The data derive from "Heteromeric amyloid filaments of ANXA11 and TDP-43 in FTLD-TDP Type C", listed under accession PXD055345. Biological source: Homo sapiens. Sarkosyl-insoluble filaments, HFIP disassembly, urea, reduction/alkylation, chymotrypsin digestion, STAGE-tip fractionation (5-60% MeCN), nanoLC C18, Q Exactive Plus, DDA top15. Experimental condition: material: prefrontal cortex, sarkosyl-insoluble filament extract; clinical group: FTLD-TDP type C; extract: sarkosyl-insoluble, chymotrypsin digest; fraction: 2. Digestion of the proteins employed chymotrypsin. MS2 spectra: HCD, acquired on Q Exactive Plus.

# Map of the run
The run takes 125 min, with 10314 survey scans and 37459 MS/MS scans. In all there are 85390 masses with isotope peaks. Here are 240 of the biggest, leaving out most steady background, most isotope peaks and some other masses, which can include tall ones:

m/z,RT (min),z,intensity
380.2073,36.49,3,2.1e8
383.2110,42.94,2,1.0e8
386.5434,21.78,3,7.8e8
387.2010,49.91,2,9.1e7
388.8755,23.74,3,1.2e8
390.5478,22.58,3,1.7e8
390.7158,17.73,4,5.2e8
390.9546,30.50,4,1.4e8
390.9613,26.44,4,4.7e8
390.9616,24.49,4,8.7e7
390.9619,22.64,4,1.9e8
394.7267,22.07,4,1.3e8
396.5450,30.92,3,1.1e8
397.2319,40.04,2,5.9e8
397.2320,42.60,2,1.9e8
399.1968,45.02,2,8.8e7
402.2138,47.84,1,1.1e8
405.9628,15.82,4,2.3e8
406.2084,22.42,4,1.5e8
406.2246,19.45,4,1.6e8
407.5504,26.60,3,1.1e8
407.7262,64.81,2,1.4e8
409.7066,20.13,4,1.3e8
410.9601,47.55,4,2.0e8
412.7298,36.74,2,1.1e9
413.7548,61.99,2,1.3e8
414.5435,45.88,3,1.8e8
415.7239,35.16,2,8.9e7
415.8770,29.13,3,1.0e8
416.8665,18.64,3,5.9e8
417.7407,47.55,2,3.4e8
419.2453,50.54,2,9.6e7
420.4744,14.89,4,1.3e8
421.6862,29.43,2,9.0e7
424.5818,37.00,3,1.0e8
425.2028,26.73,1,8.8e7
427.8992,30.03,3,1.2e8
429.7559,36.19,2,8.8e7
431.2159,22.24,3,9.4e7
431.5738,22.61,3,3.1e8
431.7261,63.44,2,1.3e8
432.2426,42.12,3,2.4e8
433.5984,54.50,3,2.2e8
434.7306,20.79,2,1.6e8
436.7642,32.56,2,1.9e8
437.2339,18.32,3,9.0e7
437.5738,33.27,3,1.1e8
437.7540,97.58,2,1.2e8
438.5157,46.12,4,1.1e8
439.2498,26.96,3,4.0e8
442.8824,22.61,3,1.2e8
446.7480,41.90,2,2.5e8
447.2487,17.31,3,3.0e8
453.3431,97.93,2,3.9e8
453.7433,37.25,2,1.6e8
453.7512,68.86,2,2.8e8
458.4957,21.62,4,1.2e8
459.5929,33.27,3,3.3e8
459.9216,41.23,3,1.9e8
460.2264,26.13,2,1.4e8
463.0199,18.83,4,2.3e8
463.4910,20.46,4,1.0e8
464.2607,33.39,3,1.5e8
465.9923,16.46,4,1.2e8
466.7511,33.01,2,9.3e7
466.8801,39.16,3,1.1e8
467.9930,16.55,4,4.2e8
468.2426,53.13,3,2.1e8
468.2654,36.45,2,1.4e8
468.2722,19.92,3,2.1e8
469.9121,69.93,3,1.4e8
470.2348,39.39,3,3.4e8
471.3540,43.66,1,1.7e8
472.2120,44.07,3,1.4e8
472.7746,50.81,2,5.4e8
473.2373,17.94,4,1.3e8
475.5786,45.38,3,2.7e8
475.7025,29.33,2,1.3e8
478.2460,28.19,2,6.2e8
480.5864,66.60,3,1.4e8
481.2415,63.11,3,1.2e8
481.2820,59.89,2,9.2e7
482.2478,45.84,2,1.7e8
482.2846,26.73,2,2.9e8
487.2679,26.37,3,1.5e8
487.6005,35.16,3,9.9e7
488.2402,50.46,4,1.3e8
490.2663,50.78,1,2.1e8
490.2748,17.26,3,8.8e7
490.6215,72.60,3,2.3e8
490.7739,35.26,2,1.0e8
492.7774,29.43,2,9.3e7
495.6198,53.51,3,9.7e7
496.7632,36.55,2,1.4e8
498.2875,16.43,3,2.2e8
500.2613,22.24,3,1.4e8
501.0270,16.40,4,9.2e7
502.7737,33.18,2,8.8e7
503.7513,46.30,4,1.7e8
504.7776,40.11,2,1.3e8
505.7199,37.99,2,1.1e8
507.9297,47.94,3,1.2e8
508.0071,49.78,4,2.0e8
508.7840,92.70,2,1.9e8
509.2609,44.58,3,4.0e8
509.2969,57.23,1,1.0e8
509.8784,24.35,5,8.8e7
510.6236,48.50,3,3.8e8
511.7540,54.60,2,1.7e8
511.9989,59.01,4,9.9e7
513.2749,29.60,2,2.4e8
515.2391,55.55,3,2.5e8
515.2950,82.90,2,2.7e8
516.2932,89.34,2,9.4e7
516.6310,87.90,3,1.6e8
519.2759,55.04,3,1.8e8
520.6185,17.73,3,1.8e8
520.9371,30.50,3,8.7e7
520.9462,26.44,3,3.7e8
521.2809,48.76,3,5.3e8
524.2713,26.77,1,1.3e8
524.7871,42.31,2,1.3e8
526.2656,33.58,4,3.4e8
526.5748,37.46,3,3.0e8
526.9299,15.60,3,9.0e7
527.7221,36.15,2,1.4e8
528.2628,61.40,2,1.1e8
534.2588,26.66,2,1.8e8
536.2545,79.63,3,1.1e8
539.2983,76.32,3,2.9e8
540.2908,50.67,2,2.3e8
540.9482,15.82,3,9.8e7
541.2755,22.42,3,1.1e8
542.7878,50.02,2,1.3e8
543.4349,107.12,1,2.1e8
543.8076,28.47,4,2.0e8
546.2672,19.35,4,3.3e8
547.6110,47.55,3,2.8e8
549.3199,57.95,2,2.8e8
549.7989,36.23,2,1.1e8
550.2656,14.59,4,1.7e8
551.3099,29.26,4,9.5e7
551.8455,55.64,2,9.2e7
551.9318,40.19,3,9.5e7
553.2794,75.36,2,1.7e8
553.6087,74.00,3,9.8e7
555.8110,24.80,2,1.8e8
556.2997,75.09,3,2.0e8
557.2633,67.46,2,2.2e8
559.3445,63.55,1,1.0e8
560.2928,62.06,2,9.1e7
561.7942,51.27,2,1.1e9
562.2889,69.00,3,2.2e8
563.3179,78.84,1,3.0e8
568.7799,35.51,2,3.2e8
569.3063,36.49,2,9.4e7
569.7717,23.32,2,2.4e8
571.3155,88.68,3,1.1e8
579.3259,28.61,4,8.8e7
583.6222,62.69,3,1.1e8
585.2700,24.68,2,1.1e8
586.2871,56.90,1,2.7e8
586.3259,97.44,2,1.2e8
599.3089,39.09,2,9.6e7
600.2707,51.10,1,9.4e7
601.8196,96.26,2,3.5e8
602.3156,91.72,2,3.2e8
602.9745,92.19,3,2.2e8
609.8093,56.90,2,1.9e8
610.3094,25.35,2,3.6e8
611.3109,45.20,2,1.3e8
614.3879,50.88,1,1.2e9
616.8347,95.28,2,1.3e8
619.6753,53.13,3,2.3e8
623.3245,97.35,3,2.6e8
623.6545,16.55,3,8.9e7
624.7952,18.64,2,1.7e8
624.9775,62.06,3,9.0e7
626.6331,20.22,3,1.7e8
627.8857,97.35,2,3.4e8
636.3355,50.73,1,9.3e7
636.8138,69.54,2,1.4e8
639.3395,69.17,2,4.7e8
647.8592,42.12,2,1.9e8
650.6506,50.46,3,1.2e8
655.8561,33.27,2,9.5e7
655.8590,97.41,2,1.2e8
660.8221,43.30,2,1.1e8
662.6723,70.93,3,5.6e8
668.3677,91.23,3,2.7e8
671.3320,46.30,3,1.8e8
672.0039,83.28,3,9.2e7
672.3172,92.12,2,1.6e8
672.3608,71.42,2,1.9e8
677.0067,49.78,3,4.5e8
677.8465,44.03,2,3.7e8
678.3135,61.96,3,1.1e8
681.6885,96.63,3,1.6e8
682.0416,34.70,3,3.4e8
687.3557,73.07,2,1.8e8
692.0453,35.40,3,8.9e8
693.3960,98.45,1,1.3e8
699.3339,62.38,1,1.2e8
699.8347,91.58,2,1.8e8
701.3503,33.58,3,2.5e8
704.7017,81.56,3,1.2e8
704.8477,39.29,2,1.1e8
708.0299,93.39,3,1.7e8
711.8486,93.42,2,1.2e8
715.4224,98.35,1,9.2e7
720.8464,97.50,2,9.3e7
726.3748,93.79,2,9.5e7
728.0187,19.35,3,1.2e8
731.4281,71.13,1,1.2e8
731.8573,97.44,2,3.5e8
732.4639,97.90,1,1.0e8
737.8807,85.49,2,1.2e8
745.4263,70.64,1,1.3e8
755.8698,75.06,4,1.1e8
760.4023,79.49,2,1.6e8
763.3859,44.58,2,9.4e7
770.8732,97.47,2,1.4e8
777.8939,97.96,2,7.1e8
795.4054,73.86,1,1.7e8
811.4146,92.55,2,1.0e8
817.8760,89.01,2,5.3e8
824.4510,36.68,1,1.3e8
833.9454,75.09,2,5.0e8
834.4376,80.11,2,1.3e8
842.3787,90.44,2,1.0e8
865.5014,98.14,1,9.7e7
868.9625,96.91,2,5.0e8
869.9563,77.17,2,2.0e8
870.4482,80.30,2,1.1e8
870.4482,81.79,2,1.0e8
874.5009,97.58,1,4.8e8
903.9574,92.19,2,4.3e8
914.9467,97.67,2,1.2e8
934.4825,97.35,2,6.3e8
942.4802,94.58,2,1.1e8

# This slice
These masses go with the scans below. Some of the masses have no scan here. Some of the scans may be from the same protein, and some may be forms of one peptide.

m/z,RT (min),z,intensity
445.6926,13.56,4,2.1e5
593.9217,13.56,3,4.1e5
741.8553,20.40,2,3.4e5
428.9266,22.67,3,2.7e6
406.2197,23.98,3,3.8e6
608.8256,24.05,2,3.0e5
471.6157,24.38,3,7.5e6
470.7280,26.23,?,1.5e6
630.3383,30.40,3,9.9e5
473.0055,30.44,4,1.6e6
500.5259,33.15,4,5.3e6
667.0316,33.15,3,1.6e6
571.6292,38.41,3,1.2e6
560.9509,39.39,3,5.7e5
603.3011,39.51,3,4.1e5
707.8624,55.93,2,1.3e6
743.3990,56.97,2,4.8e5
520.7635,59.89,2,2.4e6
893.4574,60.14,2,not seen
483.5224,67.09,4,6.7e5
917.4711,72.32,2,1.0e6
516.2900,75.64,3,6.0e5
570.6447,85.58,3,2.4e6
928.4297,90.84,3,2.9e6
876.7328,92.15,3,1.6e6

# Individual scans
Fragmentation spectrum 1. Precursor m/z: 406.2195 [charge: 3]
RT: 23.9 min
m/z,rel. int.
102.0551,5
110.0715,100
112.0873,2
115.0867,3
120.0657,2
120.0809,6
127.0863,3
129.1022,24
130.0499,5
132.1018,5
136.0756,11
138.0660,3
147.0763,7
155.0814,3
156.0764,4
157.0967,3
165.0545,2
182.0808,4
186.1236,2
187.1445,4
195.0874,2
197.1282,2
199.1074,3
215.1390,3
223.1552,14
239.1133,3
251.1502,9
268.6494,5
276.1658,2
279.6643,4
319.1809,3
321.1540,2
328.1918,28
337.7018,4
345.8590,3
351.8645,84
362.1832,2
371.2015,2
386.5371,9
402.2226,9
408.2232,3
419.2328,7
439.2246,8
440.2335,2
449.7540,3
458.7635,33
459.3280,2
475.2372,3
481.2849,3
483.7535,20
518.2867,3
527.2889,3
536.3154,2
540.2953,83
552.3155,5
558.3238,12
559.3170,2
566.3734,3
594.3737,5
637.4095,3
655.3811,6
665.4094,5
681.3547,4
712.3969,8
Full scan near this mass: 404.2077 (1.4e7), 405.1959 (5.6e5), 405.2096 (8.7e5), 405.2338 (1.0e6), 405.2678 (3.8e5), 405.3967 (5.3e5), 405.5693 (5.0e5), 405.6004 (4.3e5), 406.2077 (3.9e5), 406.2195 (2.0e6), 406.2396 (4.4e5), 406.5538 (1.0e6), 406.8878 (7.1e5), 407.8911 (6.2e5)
Fragment ions: [(102.0551, "immonium E"), (110.0715, "immonium H"), (112.0873, "immonium R-17"), (136.0756, "immonium Y"), (182.0808, "y1"), (187.1445, "internal-IT-28"), (197.1282, "internal-IT-18"), (215.1390, "internal-IT"), (223.1552, "a2"), (251.1502, "b2"), (268.6494, "b4^2"), (321.1540, "y2-17"), (362.1832, "b3-18"), (419.2328, "y6^2"), (439.2246, "y3"), (440.2335, "b7^2"), (475.2372, "y7-17^2"), (483.7535, "y7^2"), (518.2867, "b8^2"), (540.2953, "y8^2"), (552.3155, "y4"), (681.3547, "y5")]
Peptide call: HLEREITRY
Confidence: confident, 99%
From: ELKS/Rab6-interacting/CAST family member 1 (ERC1, Q8IUD2)

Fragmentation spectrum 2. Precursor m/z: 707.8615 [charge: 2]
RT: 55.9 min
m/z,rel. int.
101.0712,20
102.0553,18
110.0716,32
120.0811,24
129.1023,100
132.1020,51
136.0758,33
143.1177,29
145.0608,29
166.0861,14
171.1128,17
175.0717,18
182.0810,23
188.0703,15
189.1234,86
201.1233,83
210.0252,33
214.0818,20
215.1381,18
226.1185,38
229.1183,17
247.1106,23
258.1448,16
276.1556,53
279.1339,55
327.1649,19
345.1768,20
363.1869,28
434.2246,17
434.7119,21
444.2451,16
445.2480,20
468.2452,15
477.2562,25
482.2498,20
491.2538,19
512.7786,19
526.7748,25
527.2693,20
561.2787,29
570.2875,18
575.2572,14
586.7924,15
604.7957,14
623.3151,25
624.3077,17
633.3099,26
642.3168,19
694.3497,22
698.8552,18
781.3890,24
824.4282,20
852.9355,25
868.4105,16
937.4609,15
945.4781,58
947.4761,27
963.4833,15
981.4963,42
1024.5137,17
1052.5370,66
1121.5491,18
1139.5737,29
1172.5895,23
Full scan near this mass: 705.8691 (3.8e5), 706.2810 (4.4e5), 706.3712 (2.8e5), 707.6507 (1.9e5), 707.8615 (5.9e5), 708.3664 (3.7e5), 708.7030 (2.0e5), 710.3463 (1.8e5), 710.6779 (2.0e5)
Fragment ions: [(102.0553, "immonium E"), (110.0716, "immonium H"), (132.1020, "y1"), (145.0608, "internal-SG"), (171.1128, "y2-18"), (175.0717, "internal-SS"), (189.1234, "y2"), (201.1233, "a2"), (229.1183, "b2"), (258.1448, "y3-18"), (276.1556, "y3"), (345.1768, "y4-18"), (363.1869, "y4"), (434.2246, "y5"), (434.7119, "b8^2"), (468.2452, "b4-18"), (482.2498, "b9-18^2"), (491.2538, "b9^2"), (526.7748, "b10^2"), (561.2787, "b11-18^2"), (570.2875, "b11^2"), (604.7957, "b12-18^2"), (623.3151, "b5"), (633.3099, "b13-18^2"), (642.3168, "b13^2"), (694.3497, "b6"), (698.8552, "precursor-18^2"), (781.3890, "b7"), (868.4105, "b8"), (963.4833, "b9-18"), (981.4963, "b9"), (1052.5370, "b10"), (1121.5491, "b11-18"), (1139.5737, "b11")]
Peptide call: DLKEHASSLASSGL
Confidence: confident, 99%
From: ELKS/Rab6-interacting/CAST family member 1 (ERC1, Q8IUD2)

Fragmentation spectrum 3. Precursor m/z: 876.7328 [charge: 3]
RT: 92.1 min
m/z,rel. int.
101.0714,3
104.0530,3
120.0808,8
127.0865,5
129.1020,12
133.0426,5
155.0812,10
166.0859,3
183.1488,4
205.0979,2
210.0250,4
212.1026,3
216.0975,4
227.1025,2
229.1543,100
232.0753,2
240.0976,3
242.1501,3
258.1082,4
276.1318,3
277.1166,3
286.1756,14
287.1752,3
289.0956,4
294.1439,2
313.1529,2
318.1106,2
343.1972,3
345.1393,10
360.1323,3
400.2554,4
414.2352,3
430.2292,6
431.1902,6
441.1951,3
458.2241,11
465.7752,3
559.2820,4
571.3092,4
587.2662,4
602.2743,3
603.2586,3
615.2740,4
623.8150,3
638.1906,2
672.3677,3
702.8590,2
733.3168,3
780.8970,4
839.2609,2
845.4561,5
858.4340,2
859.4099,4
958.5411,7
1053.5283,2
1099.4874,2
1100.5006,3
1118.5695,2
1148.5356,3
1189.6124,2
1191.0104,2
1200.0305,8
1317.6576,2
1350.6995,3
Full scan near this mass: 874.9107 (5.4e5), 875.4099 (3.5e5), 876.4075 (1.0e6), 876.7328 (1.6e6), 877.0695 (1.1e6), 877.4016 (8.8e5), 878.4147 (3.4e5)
Fragment ions: nothing assigned
Peptide call: not identified

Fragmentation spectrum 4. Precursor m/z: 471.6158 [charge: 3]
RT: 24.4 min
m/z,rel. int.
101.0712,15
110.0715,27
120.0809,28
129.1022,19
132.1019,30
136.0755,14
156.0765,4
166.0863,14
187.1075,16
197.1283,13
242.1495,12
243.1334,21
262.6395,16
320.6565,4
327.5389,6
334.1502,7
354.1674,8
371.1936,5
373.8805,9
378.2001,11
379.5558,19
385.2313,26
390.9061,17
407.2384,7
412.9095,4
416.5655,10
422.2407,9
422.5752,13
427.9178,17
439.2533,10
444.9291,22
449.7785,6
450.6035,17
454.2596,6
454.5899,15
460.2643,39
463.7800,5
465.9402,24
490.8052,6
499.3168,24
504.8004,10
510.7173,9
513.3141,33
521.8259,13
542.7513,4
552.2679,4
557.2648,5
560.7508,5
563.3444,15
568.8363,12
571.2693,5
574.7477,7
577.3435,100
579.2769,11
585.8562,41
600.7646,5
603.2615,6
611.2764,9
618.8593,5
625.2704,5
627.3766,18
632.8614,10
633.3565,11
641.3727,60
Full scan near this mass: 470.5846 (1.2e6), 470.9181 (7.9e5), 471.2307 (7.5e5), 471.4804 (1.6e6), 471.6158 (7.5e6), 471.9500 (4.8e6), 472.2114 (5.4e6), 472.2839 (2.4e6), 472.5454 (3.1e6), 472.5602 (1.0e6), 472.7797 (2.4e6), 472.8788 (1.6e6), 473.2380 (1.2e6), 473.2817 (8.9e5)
Fragment ions: [(101.0712, "immonium Q"), (132.1019, "y1"), (242.1495, "y2-18"), (243.1334, "y2-17"), (371.1936, "y3-17"), (407.2384, "b6^2"), (463.7800, "b7^2"), (465.9402, "precursor-17^3"), (504.8004, "b8-17^2"), (513.3141, "b8^2"), (577.3435, "b9^2"), (632.8614, "b10-17^2"), (641.3727, "b10^2")]
Peptide call: KREKDRLVQQL
Confidence: fairly confident, 95%
From: ELKS/Rab6-interacting/CAST family member 1 (ERC1, Q8IUD2)

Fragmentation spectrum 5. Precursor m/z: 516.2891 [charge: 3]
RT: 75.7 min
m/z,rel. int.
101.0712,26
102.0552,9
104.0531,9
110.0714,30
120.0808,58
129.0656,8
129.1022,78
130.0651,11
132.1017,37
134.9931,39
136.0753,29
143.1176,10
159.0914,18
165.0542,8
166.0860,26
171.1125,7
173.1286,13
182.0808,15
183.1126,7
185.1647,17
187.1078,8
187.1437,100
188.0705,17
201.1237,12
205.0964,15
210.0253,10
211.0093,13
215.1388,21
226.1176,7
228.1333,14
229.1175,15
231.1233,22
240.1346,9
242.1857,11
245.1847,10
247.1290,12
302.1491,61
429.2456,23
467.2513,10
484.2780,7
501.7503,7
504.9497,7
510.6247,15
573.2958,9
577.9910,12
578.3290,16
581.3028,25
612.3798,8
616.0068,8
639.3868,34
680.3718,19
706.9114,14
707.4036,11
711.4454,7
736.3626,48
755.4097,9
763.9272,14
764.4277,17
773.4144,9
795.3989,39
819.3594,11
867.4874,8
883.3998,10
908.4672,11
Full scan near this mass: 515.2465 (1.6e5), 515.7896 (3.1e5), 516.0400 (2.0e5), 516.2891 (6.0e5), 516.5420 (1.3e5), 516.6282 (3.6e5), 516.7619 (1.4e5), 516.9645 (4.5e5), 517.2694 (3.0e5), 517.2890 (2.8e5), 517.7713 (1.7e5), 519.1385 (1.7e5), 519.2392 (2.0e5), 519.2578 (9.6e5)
Fragment ions: [(136.0753, "immonium Y"), (182.0808, "y1"), (429.2456, "b5"), (581.3028, "y5"), (639.3868, "b7"), (680.3718, "y6"), (795.3989, "y7"), (867.4874, "b9")]
Peptide call: KTGAAPIIDVVRSGY
Confidence: fairly confident, 90%
From: Large ribosomal subunit protein uL15 (RPL27A, P46776)

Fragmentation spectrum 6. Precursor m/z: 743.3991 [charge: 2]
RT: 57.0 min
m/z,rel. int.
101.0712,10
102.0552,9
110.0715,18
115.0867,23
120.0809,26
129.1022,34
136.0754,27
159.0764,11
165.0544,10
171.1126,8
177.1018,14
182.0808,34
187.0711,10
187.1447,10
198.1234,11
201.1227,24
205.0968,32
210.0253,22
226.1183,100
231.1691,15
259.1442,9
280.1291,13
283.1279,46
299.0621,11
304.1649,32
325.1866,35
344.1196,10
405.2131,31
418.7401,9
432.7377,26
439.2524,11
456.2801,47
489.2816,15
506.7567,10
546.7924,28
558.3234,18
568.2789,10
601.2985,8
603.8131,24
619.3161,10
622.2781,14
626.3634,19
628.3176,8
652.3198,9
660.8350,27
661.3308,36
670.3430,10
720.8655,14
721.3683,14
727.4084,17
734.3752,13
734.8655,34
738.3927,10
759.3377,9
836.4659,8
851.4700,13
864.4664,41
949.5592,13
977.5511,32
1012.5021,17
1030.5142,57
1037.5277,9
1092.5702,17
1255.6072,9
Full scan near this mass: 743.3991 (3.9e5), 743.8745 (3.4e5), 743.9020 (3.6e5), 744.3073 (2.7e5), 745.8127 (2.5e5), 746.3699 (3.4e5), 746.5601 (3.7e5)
Fragment ions: [(101.0712, "immonium Q"), (102.0552, "immonium E"), (159.0764, "b2"), (231.1691, "y2"), (439.2524, "y4-17"), (456.2801, "y4"), (506.7567, "b11-18^2"), (601.2985, "b6"), (619.3161, "b13-18^2"), (628.3176, "b13^2"), (1012.5021, "b11-18"), (1030.5142, "b11"), (1255.6072, "b13")]
Peptide call: TGEGQKLGSTAPQVL
Confidence: fairly confident, 90%
From: NSFL1 cofactor p47 (NSFL1C, Q9UNZ2)

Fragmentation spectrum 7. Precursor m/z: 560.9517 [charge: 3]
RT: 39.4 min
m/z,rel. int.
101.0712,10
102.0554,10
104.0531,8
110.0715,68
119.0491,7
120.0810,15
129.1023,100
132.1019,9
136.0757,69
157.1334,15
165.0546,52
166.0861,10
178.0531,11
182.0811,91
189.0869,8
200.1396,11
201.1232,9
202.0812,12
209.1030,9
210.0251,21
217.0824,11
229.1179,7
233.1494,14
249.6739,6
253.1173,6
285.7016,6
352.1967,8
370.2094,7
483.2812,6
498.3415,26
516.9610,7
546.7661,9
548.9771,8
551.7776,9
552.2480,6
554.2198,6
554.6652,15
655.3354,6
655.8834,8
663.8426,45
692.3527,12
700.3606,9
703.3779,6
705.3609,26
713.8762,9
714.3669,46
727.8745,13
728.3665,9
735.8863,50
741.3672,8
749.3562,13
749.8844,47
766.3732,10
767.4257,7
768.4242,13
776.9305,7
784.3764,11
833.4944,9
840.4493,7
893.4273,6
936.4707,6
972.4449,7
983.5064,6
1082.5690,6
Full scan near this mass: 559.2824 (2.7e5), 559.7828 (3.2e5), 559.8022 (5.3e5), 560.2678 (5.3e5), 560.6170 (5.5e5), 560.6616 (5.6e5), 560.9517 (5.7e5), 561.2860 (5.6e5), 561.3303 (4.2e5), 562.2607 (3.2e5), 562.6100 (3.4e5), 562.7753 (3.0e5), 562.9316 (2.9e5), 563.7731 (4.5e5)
Fragment ions: [(102.0554, "immonium E"), (136.0757, "immonium Y"), (182.0811, "y1"), (233.1494, "b5-18^2"), (253.1173, "y2"), (655.3354, "b13-17^2"), (663.8426, "b13^2"), (705.3609, "b14-18^2"), (714.3669, "b14^2"), (741.3672, "b15-17^2"), (749.8844, "b15^2")]
Peptide call: LGRVGVADEGRTDTAY at M+1
Confidence: fairly confident, 90%
From: Alanine--tRNA ligase, mitochondrial (AARS2, Q5JTZ9)

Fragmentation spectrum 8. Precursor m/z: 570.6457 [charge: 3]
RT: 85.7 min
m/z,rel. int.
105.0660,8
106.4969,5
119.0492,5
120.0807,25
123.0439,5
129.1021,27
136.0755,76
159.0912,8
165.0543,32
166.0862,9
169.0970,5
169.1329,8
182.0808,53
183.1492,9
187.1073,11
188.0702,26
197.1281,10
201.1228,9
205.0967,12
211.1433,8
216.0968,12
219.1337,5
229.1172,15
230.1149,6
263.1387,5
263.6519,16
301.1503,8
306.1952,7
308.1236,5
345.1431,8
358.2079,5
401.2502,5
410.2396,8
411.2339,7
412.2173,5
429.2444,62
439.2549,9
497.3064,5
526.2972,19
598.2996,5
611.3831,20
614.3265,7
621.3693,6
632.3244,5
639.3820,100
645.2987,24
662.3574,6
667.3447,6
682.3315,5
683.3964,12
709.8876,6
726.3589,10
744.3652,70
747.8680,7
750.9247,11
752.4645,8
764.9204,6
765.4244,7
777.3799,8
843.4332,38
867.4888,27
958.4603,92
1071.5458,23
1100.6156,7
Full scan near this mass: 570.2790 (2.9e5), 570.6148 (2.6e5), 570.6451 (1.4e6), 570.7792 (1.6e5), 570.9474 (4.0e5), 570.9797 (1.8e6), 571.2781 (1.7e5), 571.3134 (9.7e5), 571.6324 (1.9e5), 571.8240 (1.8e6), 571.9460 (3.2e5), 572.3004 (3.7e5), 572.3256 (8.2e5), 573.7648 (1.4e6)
Against scan 5, this peptide measures about 163.07 Da heavier. The peaks in common include that scan's b5, b7, b9 and y1. Shifted by that mass: scan 5's y5 to 744.3652 (y6 here), y6 to 843.4332 (y7 here), y7 to 958.4603 (y8 here).
Fragment ions: [(136.0755, "immonium Y"), (169.0970, "internal-AP"), (182.0808, "y1"), (183.1492, "internal-PI-28"), (201.1228, "internal-ID-28"), (211.1433, "internal-PI"), (229.1172, "internal-ID"), (230.1149, "internal-TGA"), (263.6519, "b6^2"), (301.1503, "internal-TGAA"), (308.1236, "internal-SGY"), (345.1431, "y2"), (358.2079, "b4"), (401.2502, "a5"), (411.2339, "b5-18"), (412.2173, "b5-17"), (429.2444, "b5"), (439.2549, "internal-PIID"), (526.2972, "b6"), (611.3831, "a7"), (621.3693, "b7-18"), (639.3820, "b7"), (645.2987, "y5"), (683.3964, "b14^2"), (726.3589, "y6-18"), (744.3652, "y6"), (752.4645, "b8"), (764.9204, "b15^2"), (765.4244, "b15^2 13C"), (843.4332, "y7"), (867.4888, "b9"), (958.4603, "y8"), (1071.5458, "y9")]
Peptide call: KTGAAPIIDVVRSGYY
Confidence: confident, 99%
From: Large ribosomal subunit protein uL15 (RPL27A, P46776)

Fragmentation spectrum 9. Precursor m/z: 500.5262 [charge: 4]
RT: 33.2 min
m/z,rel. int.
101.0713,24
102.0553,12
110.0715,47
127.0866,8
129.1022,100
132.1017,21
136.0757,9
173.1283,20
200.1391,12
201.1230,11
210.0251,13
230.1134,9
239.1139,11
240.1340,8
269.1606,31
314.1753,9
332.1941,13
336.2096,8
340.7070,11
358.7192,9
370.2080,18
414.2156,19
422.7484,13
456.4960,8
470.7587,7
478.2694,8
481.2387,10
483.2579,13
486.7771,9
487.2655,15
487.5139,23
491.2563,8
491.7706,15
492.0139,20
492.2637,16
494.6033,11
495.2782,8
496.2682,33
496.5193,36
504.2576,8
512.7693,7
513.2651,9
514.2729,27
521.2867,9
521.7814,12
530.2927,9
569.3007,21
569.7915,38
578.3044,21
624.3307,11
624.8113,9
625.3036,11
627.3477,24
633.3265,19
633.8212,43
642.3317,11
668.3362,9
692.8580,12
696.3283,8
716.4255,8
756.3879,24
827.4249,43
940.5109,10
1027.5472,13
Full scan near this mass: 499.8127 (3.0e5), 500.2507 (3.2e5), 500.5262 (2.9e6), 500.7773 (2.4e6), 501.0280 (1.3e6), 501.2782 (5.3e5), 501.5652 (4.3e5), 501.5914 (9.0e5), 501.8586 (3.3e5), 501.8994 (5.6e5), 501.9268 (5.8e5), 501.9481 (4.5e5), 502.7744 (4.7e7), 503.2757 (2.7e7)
Fragment ions: [(101.0713, "immonium Q"), (102.0553, "immonium E"), (110.0715, "immonium H"), (132.1017, "y1"), (173.1283, "internal-LS-28"), (200.1391, "b2"), (201.1230, "internal-LS"), (230.1134, "internal-TQ"), (239.1139, "internal-TH"), (269.1606, "y2"), (314.1753, "y5^2"), (358.7192, "b7^2"), (370.2080, "y3"), (414.2156, "y7^2"), (422.7484, "b8^2"), (470.7587, "y8^2"), (478.2694, "b9-17^2"), (481.2387, "y4-18"), (486.7771, "b9^2"), (491.2563, "y13^3"), (496.2682, "precursor-17^4"), (496.5193, "precursor-17^4 13C"), (514.2729, "y9^2"), (521.2867, "b10-18^2"), (521.7814, "b10-17^2"), (530.2927, "b10^2"), (569.3007, "y10-18^2"), (569.7915, "y10-17^2"), (578.3044, "y10^2"), (624.3307, "y17^3"), (627.3477, "y5"), (633.3265, "y11-18^2"), (633.8212, "y11-17^2"), (642.3317, "y11^2"), (692.8580, "y12^2"), (716.4255, "b7"), (756.3879, "y6"), (827.4249, "y7"), (940.5109, "y8"), (1027.5472, "y9")]
Peptide call: KAKLSSTQQSLAEKETHL
Confidence: confident, 99%
From: ELKS/Rab6-interacting/CAST family member 1 (ERC1, Q8IUD2)

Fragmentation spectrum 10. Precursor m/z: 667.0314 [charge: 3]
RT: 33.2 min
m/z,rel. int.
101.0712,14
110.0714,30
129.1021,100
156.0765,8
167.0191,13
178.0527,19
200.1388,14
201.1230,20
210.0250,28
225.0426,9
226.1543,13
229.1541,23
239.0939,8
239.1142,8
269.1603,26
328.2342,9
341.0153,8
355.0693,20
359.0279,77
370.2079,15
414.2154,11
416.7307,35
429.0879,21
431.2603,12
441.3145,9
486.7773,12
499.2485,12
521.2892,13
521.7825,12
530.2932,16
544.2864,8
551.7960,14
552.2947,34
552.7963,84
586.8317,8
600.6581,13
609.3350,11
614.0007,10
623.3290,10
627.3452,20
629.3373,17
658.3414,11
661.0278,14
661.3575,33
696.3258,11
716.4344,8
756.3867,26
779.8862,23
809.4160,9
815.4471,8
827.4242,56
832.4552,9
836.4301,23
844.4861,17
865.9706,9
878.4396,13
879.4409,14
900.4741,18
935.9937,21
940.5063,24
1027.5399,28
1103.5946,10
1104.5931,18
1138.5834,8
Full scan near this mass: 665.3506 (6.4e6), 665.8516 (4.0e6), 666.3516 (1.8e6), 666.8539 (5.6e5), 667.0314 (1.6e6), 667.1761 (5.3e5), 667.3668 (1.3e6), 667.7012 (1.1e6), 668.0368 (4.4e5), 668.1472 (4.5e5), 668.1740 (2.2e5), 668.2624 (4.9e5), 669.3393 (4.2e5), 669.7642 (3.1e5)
Same neutral mass as scan 9, in a different charge state and at about the same time. The peaks in common include that scan's y2, y3, y5, y6, y7, y7^2, y8 and y9.
Fragment ions: [(101.0712, "immonium Q"), (110.0714, "immonium H"), (200.1388, "b2"), (201.1230, "internal-LS"), (239.1142, "internal-TH"), (269.1603, "y2"), (328.2342, "b3"), (370.2079, "y3"), (414.2154, "y7^2"), (441.3145, "b4"), (486.7773, "b9^2"), (499.2485, "y4"), (521.2892, "b10-18^2"), (521.7825, "b10-17^2"), (530.2932, "b10^2"), (586.8317, "b11^2"), (600.6581, "y16^3"), (609.3350, "y5-18"), (627.3452, "y5"), (661.0278, "precursor-18^3"), (661.3575, "precursor-17^3"), (716.4344, "b7"), (756.3867, "y6"), (779.8862, "y14^2"), (809.4160, "y7-18"), (815.4471, "b15^2"), (827.4242, "y7"), (836.4301, "y15^2"), (844.4861, "b8"), (865.9706, "b16^2"), (900.4741, "y16^2"), (935.9937, "y17^2"), (940.5063, "y8"), (1027.5399, "y9"), (1138.5834, "y10-17")]
Peptide call: KAKLSSTQQSLAEKETHL
Confidence: confident, 99%
From: ELKS/Rab6-interacting/CAST family member 1 (ERC1, Q8IUD2)

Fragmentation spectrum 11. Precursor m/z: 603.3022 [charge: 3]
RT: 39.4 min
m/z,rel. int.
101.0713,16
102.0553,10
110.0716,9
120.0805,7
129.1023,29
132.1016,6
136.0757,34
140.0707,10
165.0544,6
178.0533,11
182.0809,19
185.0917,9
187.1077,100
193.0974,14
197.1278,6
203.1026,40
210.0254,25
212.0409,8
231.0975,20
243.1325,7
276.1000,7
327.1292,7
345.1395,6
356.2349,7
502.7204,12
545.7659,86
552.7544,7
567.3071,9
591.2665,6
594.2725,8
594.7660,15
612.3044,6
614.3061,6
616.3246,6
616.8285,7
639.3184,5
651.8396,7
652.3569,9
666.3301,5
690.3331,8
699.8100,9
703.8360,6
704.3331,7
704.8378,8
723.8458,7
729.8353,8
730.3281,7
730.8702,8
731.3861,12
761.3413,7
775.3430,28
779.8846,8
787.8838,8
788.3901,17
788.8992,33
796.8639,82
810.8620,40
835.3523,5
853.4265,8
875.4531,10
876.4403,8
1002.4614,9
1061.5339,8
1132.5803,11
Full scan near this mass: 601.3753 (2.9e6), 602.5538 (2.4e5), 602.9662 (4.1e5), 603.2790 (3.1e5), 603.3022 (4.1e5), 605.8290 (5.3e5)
Fragment ions: [(101.0713, "immonium Q"), (102.0553, "immonium E"), (132.1016, "y1"), (203.1026, "a2"), (231.0975, "b2"), (616.3246, "y12^2"), (616.8285, "y12^2 13C"), (651.8396, "y13^2"), (690.3331, "y6"), (730.8702, "y15^2"), (779.8846, "y16-17^2"), (788.3901, "y16^2"), (875.4531, "y8"), (1061.5339, "y10"), (1132.5803, "y11")]
Peptide call: TEDGTAVASVGKGQRC[+57.0215]GL at M+2
Confidence: fairly confident, 90%
From: Alanine--tRNA ligase, mitochondrial (AARS2, Q5JTZ9)

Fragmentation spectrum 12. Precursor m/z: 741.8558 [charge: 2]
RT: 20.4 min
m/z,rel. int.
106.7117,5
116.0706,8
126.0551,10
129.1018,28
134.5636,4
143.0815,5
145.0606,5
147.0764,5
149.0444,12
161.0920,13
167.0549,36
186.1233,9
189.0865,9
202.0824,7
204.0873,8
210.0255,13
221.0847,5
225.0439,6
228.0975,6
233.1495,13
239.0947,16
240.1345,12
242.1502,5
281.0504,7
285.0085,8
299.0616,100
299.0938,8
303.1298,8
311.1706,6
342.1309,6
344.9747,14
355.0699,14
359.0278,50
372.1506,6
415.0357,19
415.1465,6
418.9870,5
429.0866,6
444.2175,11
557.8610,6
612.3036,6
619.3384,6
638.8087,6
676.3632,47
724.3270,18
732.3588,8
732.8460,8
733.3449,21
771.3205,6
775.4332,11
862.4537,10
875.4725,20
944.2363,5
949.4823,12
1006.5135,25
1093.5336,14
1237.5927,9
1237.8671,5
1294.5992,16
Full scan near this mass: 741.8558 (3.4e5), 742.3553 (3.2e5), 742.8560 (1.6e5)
Fragment ions: [(161.0920, "a2"), (189.0865, "b2"), (202.0824, "internal-GGS"), (228.0975, "b3-18"), (233.1495, "y2"), (303.1298, "b4"), (372.1506, "b5-18"), (619.3384, "y7"), (638.8087, "y16-18^2"), (676.3632, "y8"), (732.8460, "precursor-18^2"), (733.3449, "precursor-17^2"), (775.4332, "y9"), (862.4537, "y10"), (949.4823, "y11"), (1006.5135, "y12"), (1093.5336, "y13"), (1237.5927, "y15"), (1294.5992, "y16")]
Peptide call: STGGSSGSSVGGGSGKTL
Confidence: confident, 99%
From: ELKS/Rab6-interacting/CAST family member 1 (ERC1, Q8IUD2)

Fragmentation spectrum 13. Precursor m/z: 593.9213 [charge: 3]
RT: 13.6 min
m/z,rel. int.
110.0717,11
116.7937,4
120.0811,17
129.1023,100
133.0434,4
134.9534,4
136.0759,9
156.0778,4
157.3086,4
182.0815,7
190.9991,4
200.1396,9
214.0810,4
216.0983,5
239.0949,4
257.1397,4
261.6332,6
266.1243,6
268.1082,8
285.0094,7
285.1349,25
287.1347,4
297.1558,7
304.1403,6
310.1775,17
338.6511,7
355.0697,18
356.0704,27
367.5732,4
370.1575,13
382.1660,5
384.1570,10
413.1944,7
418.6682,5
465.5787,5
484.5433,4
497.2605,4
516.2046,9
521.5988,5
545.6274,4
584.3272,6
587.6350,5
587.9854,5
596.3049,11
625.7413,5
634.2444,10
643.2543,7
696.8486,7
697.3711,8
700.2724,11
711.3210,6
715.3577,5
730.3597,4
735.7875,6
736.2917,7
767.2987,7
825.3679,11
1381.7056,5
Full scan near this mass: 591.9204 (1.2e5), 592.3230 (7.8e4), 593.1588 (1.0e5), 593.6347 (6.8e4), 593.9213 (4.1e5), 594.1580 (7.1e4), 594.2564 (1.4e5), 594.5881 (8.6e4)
Fragment ions: [(110.0717, "immonium H"), (120.0811, "immonium F"), (133.0434, "immonium C(cam)"), (136.0759, "immonium Y"), (182.0815, "y1"), (257.1397, "a2"), (285.1349, "b2"), (287.1347, "internal-TNA"), (304.1403, "b5^2"), (310.1775, "y2"), (384.1570, "b6^2"), (413.1944, "b3"), (418.6682, "b7-18^2"), (596.3049, "y5"), (634.2444, "b11-18^2"), (643.2543, "b11^2"), (700.2724, "b12^2"), (711.3210, "y6"), (735.7875, "b13^2"), (736.2917, "b13^2 13C"), (767.2987, "b6"), (825.3679, "y7")]
Peptide call: FHQHGC[+57.0215]STNDTNAKY
Confidence: confident, 99%
From: ADP-ribosylation factor GTPase-activating protein 3 (ARFGAP3, Q9NP61)

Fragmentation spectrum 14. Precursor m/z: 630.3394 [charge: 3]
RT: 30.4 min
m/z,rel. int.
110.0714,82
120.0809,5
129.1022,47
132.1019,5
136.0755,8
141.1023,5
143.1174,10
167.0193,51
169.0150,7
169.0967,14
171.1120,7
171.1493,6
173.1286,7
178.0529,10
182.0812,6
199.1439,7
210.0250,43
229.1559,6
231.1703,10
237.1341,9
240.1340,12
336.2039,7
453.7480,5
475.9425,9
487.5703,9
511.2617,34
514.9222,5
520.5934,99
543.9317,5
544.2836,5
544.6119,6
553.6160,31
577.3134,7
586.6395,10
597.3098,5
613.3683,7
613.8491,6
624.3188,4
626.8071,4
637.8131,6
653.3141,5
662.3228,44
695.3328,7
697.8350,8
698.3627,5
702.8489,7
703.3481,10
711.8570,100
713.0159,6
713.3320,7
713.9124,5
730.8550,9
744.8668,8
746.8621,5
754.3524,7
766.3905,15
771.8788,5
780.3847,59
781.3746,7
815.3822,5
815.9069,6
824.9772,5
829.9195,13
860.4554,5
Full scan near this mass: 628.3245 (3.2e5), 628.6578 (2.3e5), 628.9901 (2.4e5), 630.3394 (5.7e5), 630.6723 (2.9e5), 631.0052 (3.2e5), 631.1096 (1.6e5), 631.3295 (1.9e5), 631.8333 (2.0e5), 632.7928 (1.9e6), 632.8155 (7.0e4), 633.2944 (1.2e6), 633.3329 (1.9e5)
Fragment ions: [(110.0714, "immonium H"), (132.1019, "y1"), (143.1174, "a2"), (171.1120, "b2"), (231.1703, "y2"), (336.2039, "internal-VHV"), (453.7480, "b8^2"), (597.3098, "y16^3"), (653.3141, "b12-18^2"), (662.3228, "b12^2"), (702.8489, "b13-18^2"), (703.3481, "b13-17^2"), (711.8570, "b13^2"), (771.8788, "b14-17^2"), (780.3847, "b14^2"), (829.9195, "b15^2")]
Peptide call: VAGEKRQHSSQDVHVVL
Confidence: fairly confident, 90%
From: NSFL1 cofactor p47 (NSFL1C, Q9UNZ2)

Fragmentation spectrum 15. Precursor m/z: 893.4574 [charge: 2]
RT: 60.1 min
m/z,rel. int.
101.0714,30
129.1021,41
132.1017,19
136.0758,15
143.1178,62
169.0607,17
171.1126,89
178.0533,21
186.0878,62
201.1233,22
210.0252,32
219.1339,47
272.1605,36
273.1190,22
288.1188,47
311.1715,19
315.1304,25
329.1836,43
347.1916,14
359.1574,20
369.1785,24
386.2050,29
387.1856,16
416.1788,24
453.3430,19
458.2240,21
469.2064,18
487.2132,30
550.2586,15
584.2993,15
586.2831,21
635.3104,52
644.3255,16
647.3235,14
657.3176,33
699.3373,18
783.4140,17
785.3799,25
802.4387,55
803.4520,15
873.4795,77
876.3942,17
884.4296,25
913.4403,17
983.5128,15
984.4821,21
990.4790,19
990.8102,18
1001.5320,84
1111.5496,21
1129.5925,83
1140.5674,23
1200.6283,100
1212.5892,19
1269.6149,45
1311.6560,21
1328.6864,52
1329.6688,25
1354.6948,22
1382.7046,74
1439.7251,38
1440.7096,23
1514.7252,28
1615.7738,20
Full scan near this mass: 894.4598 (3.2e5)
Fragment ions: [(101.0714, "immonium Q"), (132.1017, "y1"), (143.1178, "a2"), (171.1126, "b2"), (186.0878, "internal-GQ"), (201.1233, "y2-18"), (219.1339, "y2"), (272.1605, "b3"), (273.1190, "internal-GQS"), (288.1188, "internal-TGE"), (311.1715, "b4-18"), (315.1304, "internal-GEQ"), (329.1836, "b4"), (347.1916, "y3"), (386.2050, "y4-18"), (387.1856, "y4-17"), (416.1788, "internal-TGEQ"), (458.2240, "b5"), (586.2831, "b6"), (635.3104, "b12^2"), (657.3176, "b7"), (785.3799, "b8"), (802.4387, "y7"), (873.4795, "y8"), (913.4403, "b9"), (983.5128, "y9-18"), (984.4821, "b10"), (1001.5320, "y9"), (1129.5925, "y10"), (1140.5674, "b11"), (1200.6283, "y11"), (1269.6149, "b12"), (1311.6560, "y12-17"), (1328.6864, "y12"), (1382.7046, "b13"), (1439.7251, "b14"), (1440.7096, "y13-17")]
Peptide call: AVTGEQAQQARELGQSL
Confidence: confident, 99%
From: Alanine--tRNA ligase, mitochondrial (AARS2, Q5JTZ9)

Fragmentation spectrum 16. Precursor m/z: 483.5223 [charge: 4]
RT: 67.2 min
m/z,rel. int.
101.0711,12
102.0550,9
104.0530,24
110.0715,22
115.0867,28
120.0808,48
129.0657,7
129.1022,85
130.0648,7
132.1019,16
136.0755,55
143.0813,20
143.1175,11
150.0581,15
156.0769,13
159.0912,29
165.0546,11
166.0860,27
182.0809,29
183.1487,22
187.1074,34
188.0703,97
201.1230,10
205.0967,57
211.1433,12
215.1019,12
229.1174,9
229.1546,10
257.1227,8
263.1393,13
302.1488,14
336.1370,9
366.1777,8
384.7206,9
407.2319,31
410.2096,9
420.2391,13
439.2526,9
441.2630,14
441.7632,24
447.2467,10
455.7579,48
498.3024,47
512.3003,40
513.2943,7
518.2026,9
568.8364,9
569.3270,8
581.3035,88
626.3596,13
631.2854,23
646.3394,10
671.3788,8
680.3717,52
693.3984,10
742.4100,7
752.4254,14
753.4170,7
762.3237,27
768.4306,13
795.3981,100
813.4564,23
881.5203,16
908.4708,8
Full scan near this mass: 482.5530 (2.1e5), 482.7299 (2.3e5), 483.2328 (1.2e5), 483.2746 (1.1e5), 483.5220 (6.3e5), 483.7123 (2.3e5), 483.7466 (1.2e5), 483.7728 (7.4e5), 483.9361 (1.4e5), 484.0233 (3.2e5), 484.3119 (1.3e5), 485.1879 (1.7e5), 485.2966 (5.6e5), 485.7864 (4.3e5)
Compared with scan 5, this peptide measures about 384.21 Da heavier. Shared peaks include scan 5's y1, y5, y6 and y7. Moved by the same mass: that scan's b5 to 813.4564 (b9 here).
Fragment ions: [(115.0867, "a2"), (136.0755, "immonium Y"), (143.0813, "b2"), (182.0809, "y1"), (407.2319, "b9^2"), (439.2526, "internal-PIID"), (447.2467, "b10-17^2"), (455.7579, "b10^2"), (512.3003, "b11^2"), (568.8364, "b12^2"), (581.3035, "y5"), (626.3596, "b13^2"), (671.3788, "b7"), (680.3717, "y6"), (795.3981, "y7"), (813.4564, "b9")]
Peptide call: AAKNKTGAAPIIDVVRSGY
Confidence: confident, 99%
From: Large ribosomal subunit protein uL15 (RPL27A, P46776)

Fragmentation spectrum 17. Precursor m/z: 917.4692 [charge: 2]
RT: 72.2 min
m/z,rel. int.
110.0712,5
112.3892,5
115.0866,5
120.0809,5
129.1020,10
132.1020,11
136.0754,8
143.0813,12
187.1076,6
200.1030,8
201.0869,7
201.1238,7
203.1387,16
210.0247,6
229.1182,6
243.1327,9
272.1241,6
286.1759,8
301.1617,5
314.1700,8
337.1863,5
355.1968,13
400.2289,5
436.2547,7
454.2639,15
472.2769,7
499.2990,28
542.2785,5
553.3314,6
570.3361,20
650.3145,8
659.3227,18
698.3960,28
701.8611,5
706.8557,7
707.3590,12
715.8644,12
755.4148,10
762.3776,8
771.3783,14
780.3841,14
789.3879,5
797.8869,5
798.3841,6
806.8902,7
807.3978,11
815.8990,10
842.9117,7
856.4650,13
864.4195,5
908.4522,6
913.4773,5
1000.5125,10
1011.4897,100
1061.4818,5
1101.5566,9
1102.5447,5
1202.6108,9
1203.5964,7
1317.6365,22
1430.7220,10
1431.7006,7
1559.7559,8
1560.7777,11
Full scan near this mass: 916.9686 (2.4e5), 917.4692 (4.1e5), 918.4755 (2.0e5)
Fragment ions: [(115.0866, "internal-AA-28"), (132.1020, "y1"), (143.0813, "internal-AA"), (200.1030, "internal-AQ"), (201.0869, "internal-EA"), (201.1238, "internal-DL-28"), (203.1387, "y2"), (229.1182, "internal-DL"), (243.1327, "internal-LE"), (272.1241, "internal-EAA"), (301.1617, "b3"), (314.1700, "internal-LEA"), (400.2289, "b4"), (499.2990, "b5"), (542.2785, "b12-18^2"), (570.3361, "b6"), (650.3145, "b14-18^2"), (659.3227, "b14^2"), (698.3960, "b7"), (706.8557, "b15-18^2"), (707.3590, "b15-17^2"), (715.8644, "b15^2"), (755.4148, "b8"), (771.3783, "b16-18^2"), (780.3841, "b16^2"), (806.8902, "b17-18^2"), (807.3978, "b17-17^2"), (815.8990, "b17^2"), (842.9117, "b18-17^2"), (856.4650, "b9"), (908.4522, "precursor-17^2"), (913.4773, "b10"), (1000.5125, "b11"), (1101.5566, "b12"), (1202.6108, "b13"), (1317.6365, "b14"), (1430.7220, "b15"), (1559.7559, "b16")]
Peptide call: GSRVVAQGTGSTTDLEAAL at M+1
Confidence: confident, 99%
From: Alanine--tRNA ligase, mitochondrial (AARS2, Q5JTZ9)

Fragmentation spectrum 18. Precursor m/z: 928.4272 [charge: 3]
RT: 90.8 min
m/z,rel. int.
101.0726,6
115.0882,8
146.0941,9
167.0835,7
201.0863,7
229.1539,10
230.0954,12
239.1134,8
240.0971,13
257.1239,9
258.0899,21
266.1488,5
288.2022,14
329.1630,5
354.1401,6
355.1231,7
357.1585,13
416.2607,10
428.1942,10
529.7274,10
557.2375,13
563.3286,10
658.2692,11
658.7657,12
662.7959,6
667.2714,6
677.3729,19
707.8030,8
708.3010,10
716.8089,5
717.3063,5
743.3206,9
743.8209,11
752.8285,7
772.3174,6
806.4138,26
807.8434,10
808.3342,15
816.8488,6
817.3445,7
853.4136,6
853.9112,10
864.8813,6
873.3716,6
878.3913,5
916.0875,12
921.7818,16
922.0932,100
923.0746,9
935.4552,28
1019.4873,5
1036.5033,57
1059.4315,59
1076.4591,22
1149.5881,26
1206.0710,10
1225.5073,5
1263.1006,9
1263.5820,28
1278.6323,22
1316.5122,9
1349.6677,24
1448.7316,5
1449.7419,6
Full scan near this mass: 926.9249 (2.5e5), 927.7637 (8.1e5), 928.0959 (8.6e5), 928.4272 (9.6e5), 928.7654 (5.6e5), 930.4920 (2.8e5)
Fragment ions: [(101.0726, "a1"), (201.0863, "internal-AE"), (230.0954, "internal-PC[+57.0215]-28"), (239.1134, "b2-18"), (240.0971, "b2-17"), (257.1239, "b2"), (258.0899, "internal-PC[+57.0215]"), (288.2022, "y2"), (354.1401, "b3-18"), (355.1231, "b3-17"), (357.1585, "internal-PC[+57.0215]V"), (416.2607, "y3"), (428.1942, "internal-PC[+57.0215]VA"), (529.7274, "b10-18^2"), (557.2375, "internal-PC[+57.0215]VAE"), (563.3286, "y4"), (658.2692, "b12-18^2"), (658.7657, "b12-17^2"), (667.2714, "b12^2"), (677.3729, "y5"), (707.8030, "b13-18^2"), (708.3010, "b13-17^2"), (716.8089, "b13^2"), (717.3063, "b13^2 13C"), (743.3206, "b14-18^2"), (743.8209, "b14-17^2"), (772.3174, "b7-17"), (806.4138, "y6"), (807.8434, "b15-18^2"), (808.3342, "b15-17^2"), (816.8488, "b15^2"), (817.3445, "b15^2 13C"), (853.4136, "y14^2"), (853.9112, "y14^2 13C"), (864.8813, "b16-17^2"), (873.3716, "b8-17"), (922.0932, "precursor-17^3"), (935.4552, "y7"), (1036.5033, "y8"), (1059.4315, "b10-17"), (1076.4591, "b10"), (1149.5881, "y9"), (1278.6323, "y10"), (1316.5122, "b12-17"), (1349.6677, "y11"), (1448.7316, "y12"), (1449.7419, "y12 13C")]
Peptide call: QQDSSSRTGEPC[+57.0215]VAELTEENFQRL at M+2
Confidence: confident, 99%
From: ELKS/Rab6-interacting/CAST family member 1 (ERC1, Q8IUD2)

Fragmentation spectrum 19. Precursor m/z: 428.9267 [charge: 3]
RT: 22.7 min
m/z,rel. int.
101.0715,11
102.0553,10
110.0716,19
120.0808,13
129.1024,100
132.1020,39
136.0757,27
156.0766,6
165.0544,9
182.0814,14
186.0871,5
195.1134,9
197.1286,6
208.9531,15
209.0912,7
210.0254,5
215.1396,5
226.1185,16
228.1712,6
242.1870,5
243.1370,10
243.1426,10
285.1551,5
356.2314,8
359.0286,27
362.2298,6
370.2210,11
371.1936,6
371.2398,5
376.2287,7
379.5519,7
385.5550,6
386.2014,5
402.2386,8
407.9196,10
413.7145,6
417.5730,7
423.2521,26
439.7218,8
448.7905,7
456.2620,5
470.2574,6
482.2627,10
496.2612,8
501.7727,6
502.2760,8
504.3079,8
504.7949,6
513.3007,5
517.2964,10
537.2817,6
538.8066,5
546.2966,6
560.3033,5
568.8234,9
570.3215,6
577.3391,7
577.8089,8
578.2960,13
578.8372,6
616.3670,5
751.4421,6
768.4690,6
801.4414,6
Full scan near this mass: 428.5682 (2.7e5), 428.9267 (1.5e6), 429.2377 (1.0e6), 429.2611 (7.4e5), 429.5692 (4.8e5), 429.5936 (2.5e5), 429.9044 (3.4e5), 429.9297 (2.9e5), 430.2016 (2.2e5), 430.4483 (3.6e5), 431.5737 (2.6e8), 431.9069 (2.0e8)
Fragment ions: [(101.0715, "immonium Q"), (102.0553, "immonium E"), (132.1020, "y1"), (226.1185, "b2-17"), (243.1370, "y2-18"), (243.1426, "b2"), (285.1551, "internal-GQV"), (356.2314, "internal-NKI"), (371.1936, "y3-18"), (371.2398, "b3"), (376.2287, "b7-17^2"), (386.2014, "internal-KQE"), (423.2521, "precursor-17^3"), (448.7905, "b8^2"), (504.3079, "b9-17^2"), (513.3007, "y9-17^2"), (517.2964, "y4"), (568.8234, "b10-17^2"), (570.3215, "y10-17^2"), (577.3391, "b10^2"), (578.8372, "y10^2"), (616.3670, "y5"), (751.4421, "b7-17"), (768.4690, "b7"), (801.4414, "y7")]
Peptide call: KNKIGQVKQEL
Confidence: confident, 99%
From: a variant or close relative of ELKS/Rab6-interacting/CAST family member 1 (ERC1, Q8IUD2)

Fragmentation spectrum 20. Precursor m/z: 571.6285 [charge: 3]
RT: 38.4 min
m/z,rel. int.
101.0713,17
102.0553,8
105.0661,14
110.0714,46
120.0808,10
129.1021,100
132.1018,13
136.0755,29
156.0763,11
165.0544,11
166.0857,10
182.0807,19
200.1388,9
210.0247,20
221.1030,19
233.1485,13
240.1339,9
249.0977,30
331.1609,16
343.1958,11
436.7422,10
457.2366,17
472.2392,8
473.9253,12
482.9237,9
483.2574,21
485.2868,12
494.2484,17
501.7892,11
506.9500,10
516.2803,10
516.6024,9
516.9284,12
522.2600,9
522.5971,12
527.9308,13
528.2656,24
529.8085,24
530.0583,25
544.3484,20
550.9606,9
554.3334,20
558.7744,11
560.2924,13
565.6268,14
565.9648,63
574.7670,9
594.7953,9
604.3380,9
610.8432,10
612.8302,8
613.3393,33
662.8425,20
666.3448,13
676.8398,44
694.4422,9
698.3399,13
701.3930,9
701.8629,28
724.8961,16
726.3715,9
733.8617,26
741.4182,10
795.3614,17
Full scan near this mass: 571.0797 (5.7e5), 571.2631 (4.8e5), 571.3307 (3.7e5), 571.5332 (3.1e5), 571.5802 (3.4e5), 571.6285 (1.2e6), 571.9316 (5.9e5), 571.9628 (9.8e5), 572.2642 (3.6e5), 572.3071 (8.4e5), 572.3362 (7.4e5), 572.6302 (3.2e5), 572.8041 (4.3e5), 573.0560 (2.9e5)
Fragment ions: [(101.0713, "immonium Q"), (102.0553, "immonium E"), (110.0714, "immonium H"), (132.1018, "y1"), (233.1485, "y2"), (343.1958, "y3-18"), (436.7422, "b7^2"), (485.2868, "b4"), (558.7744, "b9^2"), (565.6268, "precursor-18^3"), (613.3393, "b5"), (662.8425, "y11-17^2"), (676.8398, "b11^2"), (726.3715, "y12-18^2")]
Peptide call: SRQLQKMEDVHQTL
Confidence: fairly confident, 95%
From: Breast cancer anti-estrogen resistance protein 1 (BCAR1, P56945)

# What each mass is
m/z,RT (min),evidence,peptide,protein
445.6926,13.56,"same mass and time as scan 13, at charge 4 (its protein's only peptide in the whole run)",FHQHGC[+57.0215]STNDTNAKY,ARFGAP3 (rests on one peptide)
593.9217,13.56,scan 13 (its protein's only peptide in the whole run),FHQHGC[+57.0215]STNDTNAKY,ARFGAP3 (rests on one peptide)
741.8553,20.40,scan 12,STGGSSGSSVGGGSGKTL,ERC1
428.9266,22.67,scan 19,KNKIGQVKQEL,a variant or close relative of ERC1
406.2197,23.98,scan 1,HLEREITRY,ERC1
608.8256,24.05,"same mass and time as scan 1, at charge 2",HLEREITRY,ERC1
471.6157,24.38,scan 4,KREKDRLVQQL,ERC1
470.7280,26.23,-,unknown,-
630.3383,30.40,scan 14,VAGEKRQHSSQDVHVVL,NSFL1C
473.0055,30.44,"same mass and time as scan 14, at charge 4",VAGEKRQHSSQDVHVVL,NSFL1C
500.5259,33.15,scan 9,KAKLSSTQQSLAEKETHL,ERC1
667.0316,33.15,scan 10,KAKLSSTQQSLAEKETHL,ERC1
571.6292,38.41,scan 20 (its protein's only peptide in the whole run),SRQLQKMEDVHQTL,BCAR1 (rests on one peptide)
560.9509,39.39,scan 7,LGRVGVADEGRTDTAY at M+1,AARS2
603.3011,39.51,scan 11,TEDGTAVASVGKGQRC[+57.0215]GL at M+2,AARS2
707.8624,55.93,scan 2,DLKEHASSLASSGL,ERC1
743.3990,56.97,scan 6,TGEGQKLGSTAPQVL,NSFL1C
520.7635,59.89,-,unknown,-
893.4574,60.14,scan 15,AVTGEQAQQARELGQSL,AARS2
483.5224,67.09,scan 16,AAKNKTGAAPIIDVVRSGY,RPL27A
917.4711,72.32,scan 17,GSRVVAQGTGSTTDLEAAL at M+1,AARS2
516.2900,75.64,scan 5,KTGAAPIIDVVRSGY,RPL27A
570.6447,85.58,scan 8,KTGAAPIIDVVRSGYY,RPL27A
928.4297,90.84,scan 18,QQDSSSRTGEPC[+57.0215]VAELTEENFQRL at M+2,ERC1
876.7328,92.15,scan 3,unknown,-

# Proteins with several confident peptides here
- Scans 1, 2, 4, 9, 10, 12, 18 and 19: 7 peptides of ELKS/Rab6-interacting/CAST family member 1 (ERC1, Q8IUD2) or of its close relatives.
- Scans 5, 8 and 16: 3 peptides of Large ribosomal subunit protein uL15 (RPL27A, P46776). These scans cover residues 90-109 of its 148 residues.
- Scans 6 and 14: 2 peptides of NSFL1 cofactor p47 (NSFL1C, Q9UNZ2). These scans cover residues 168-184 and 254-268 of its 370 residues.
- Scans 7, 11, 15 and 17: 4 peptides of Alanine--tRNA ligase, mitochondrial (AARS2, Q5JTZ9). These scans cover residues 306-321, 540-557, 780-796 and 956-974 of its 985 residues.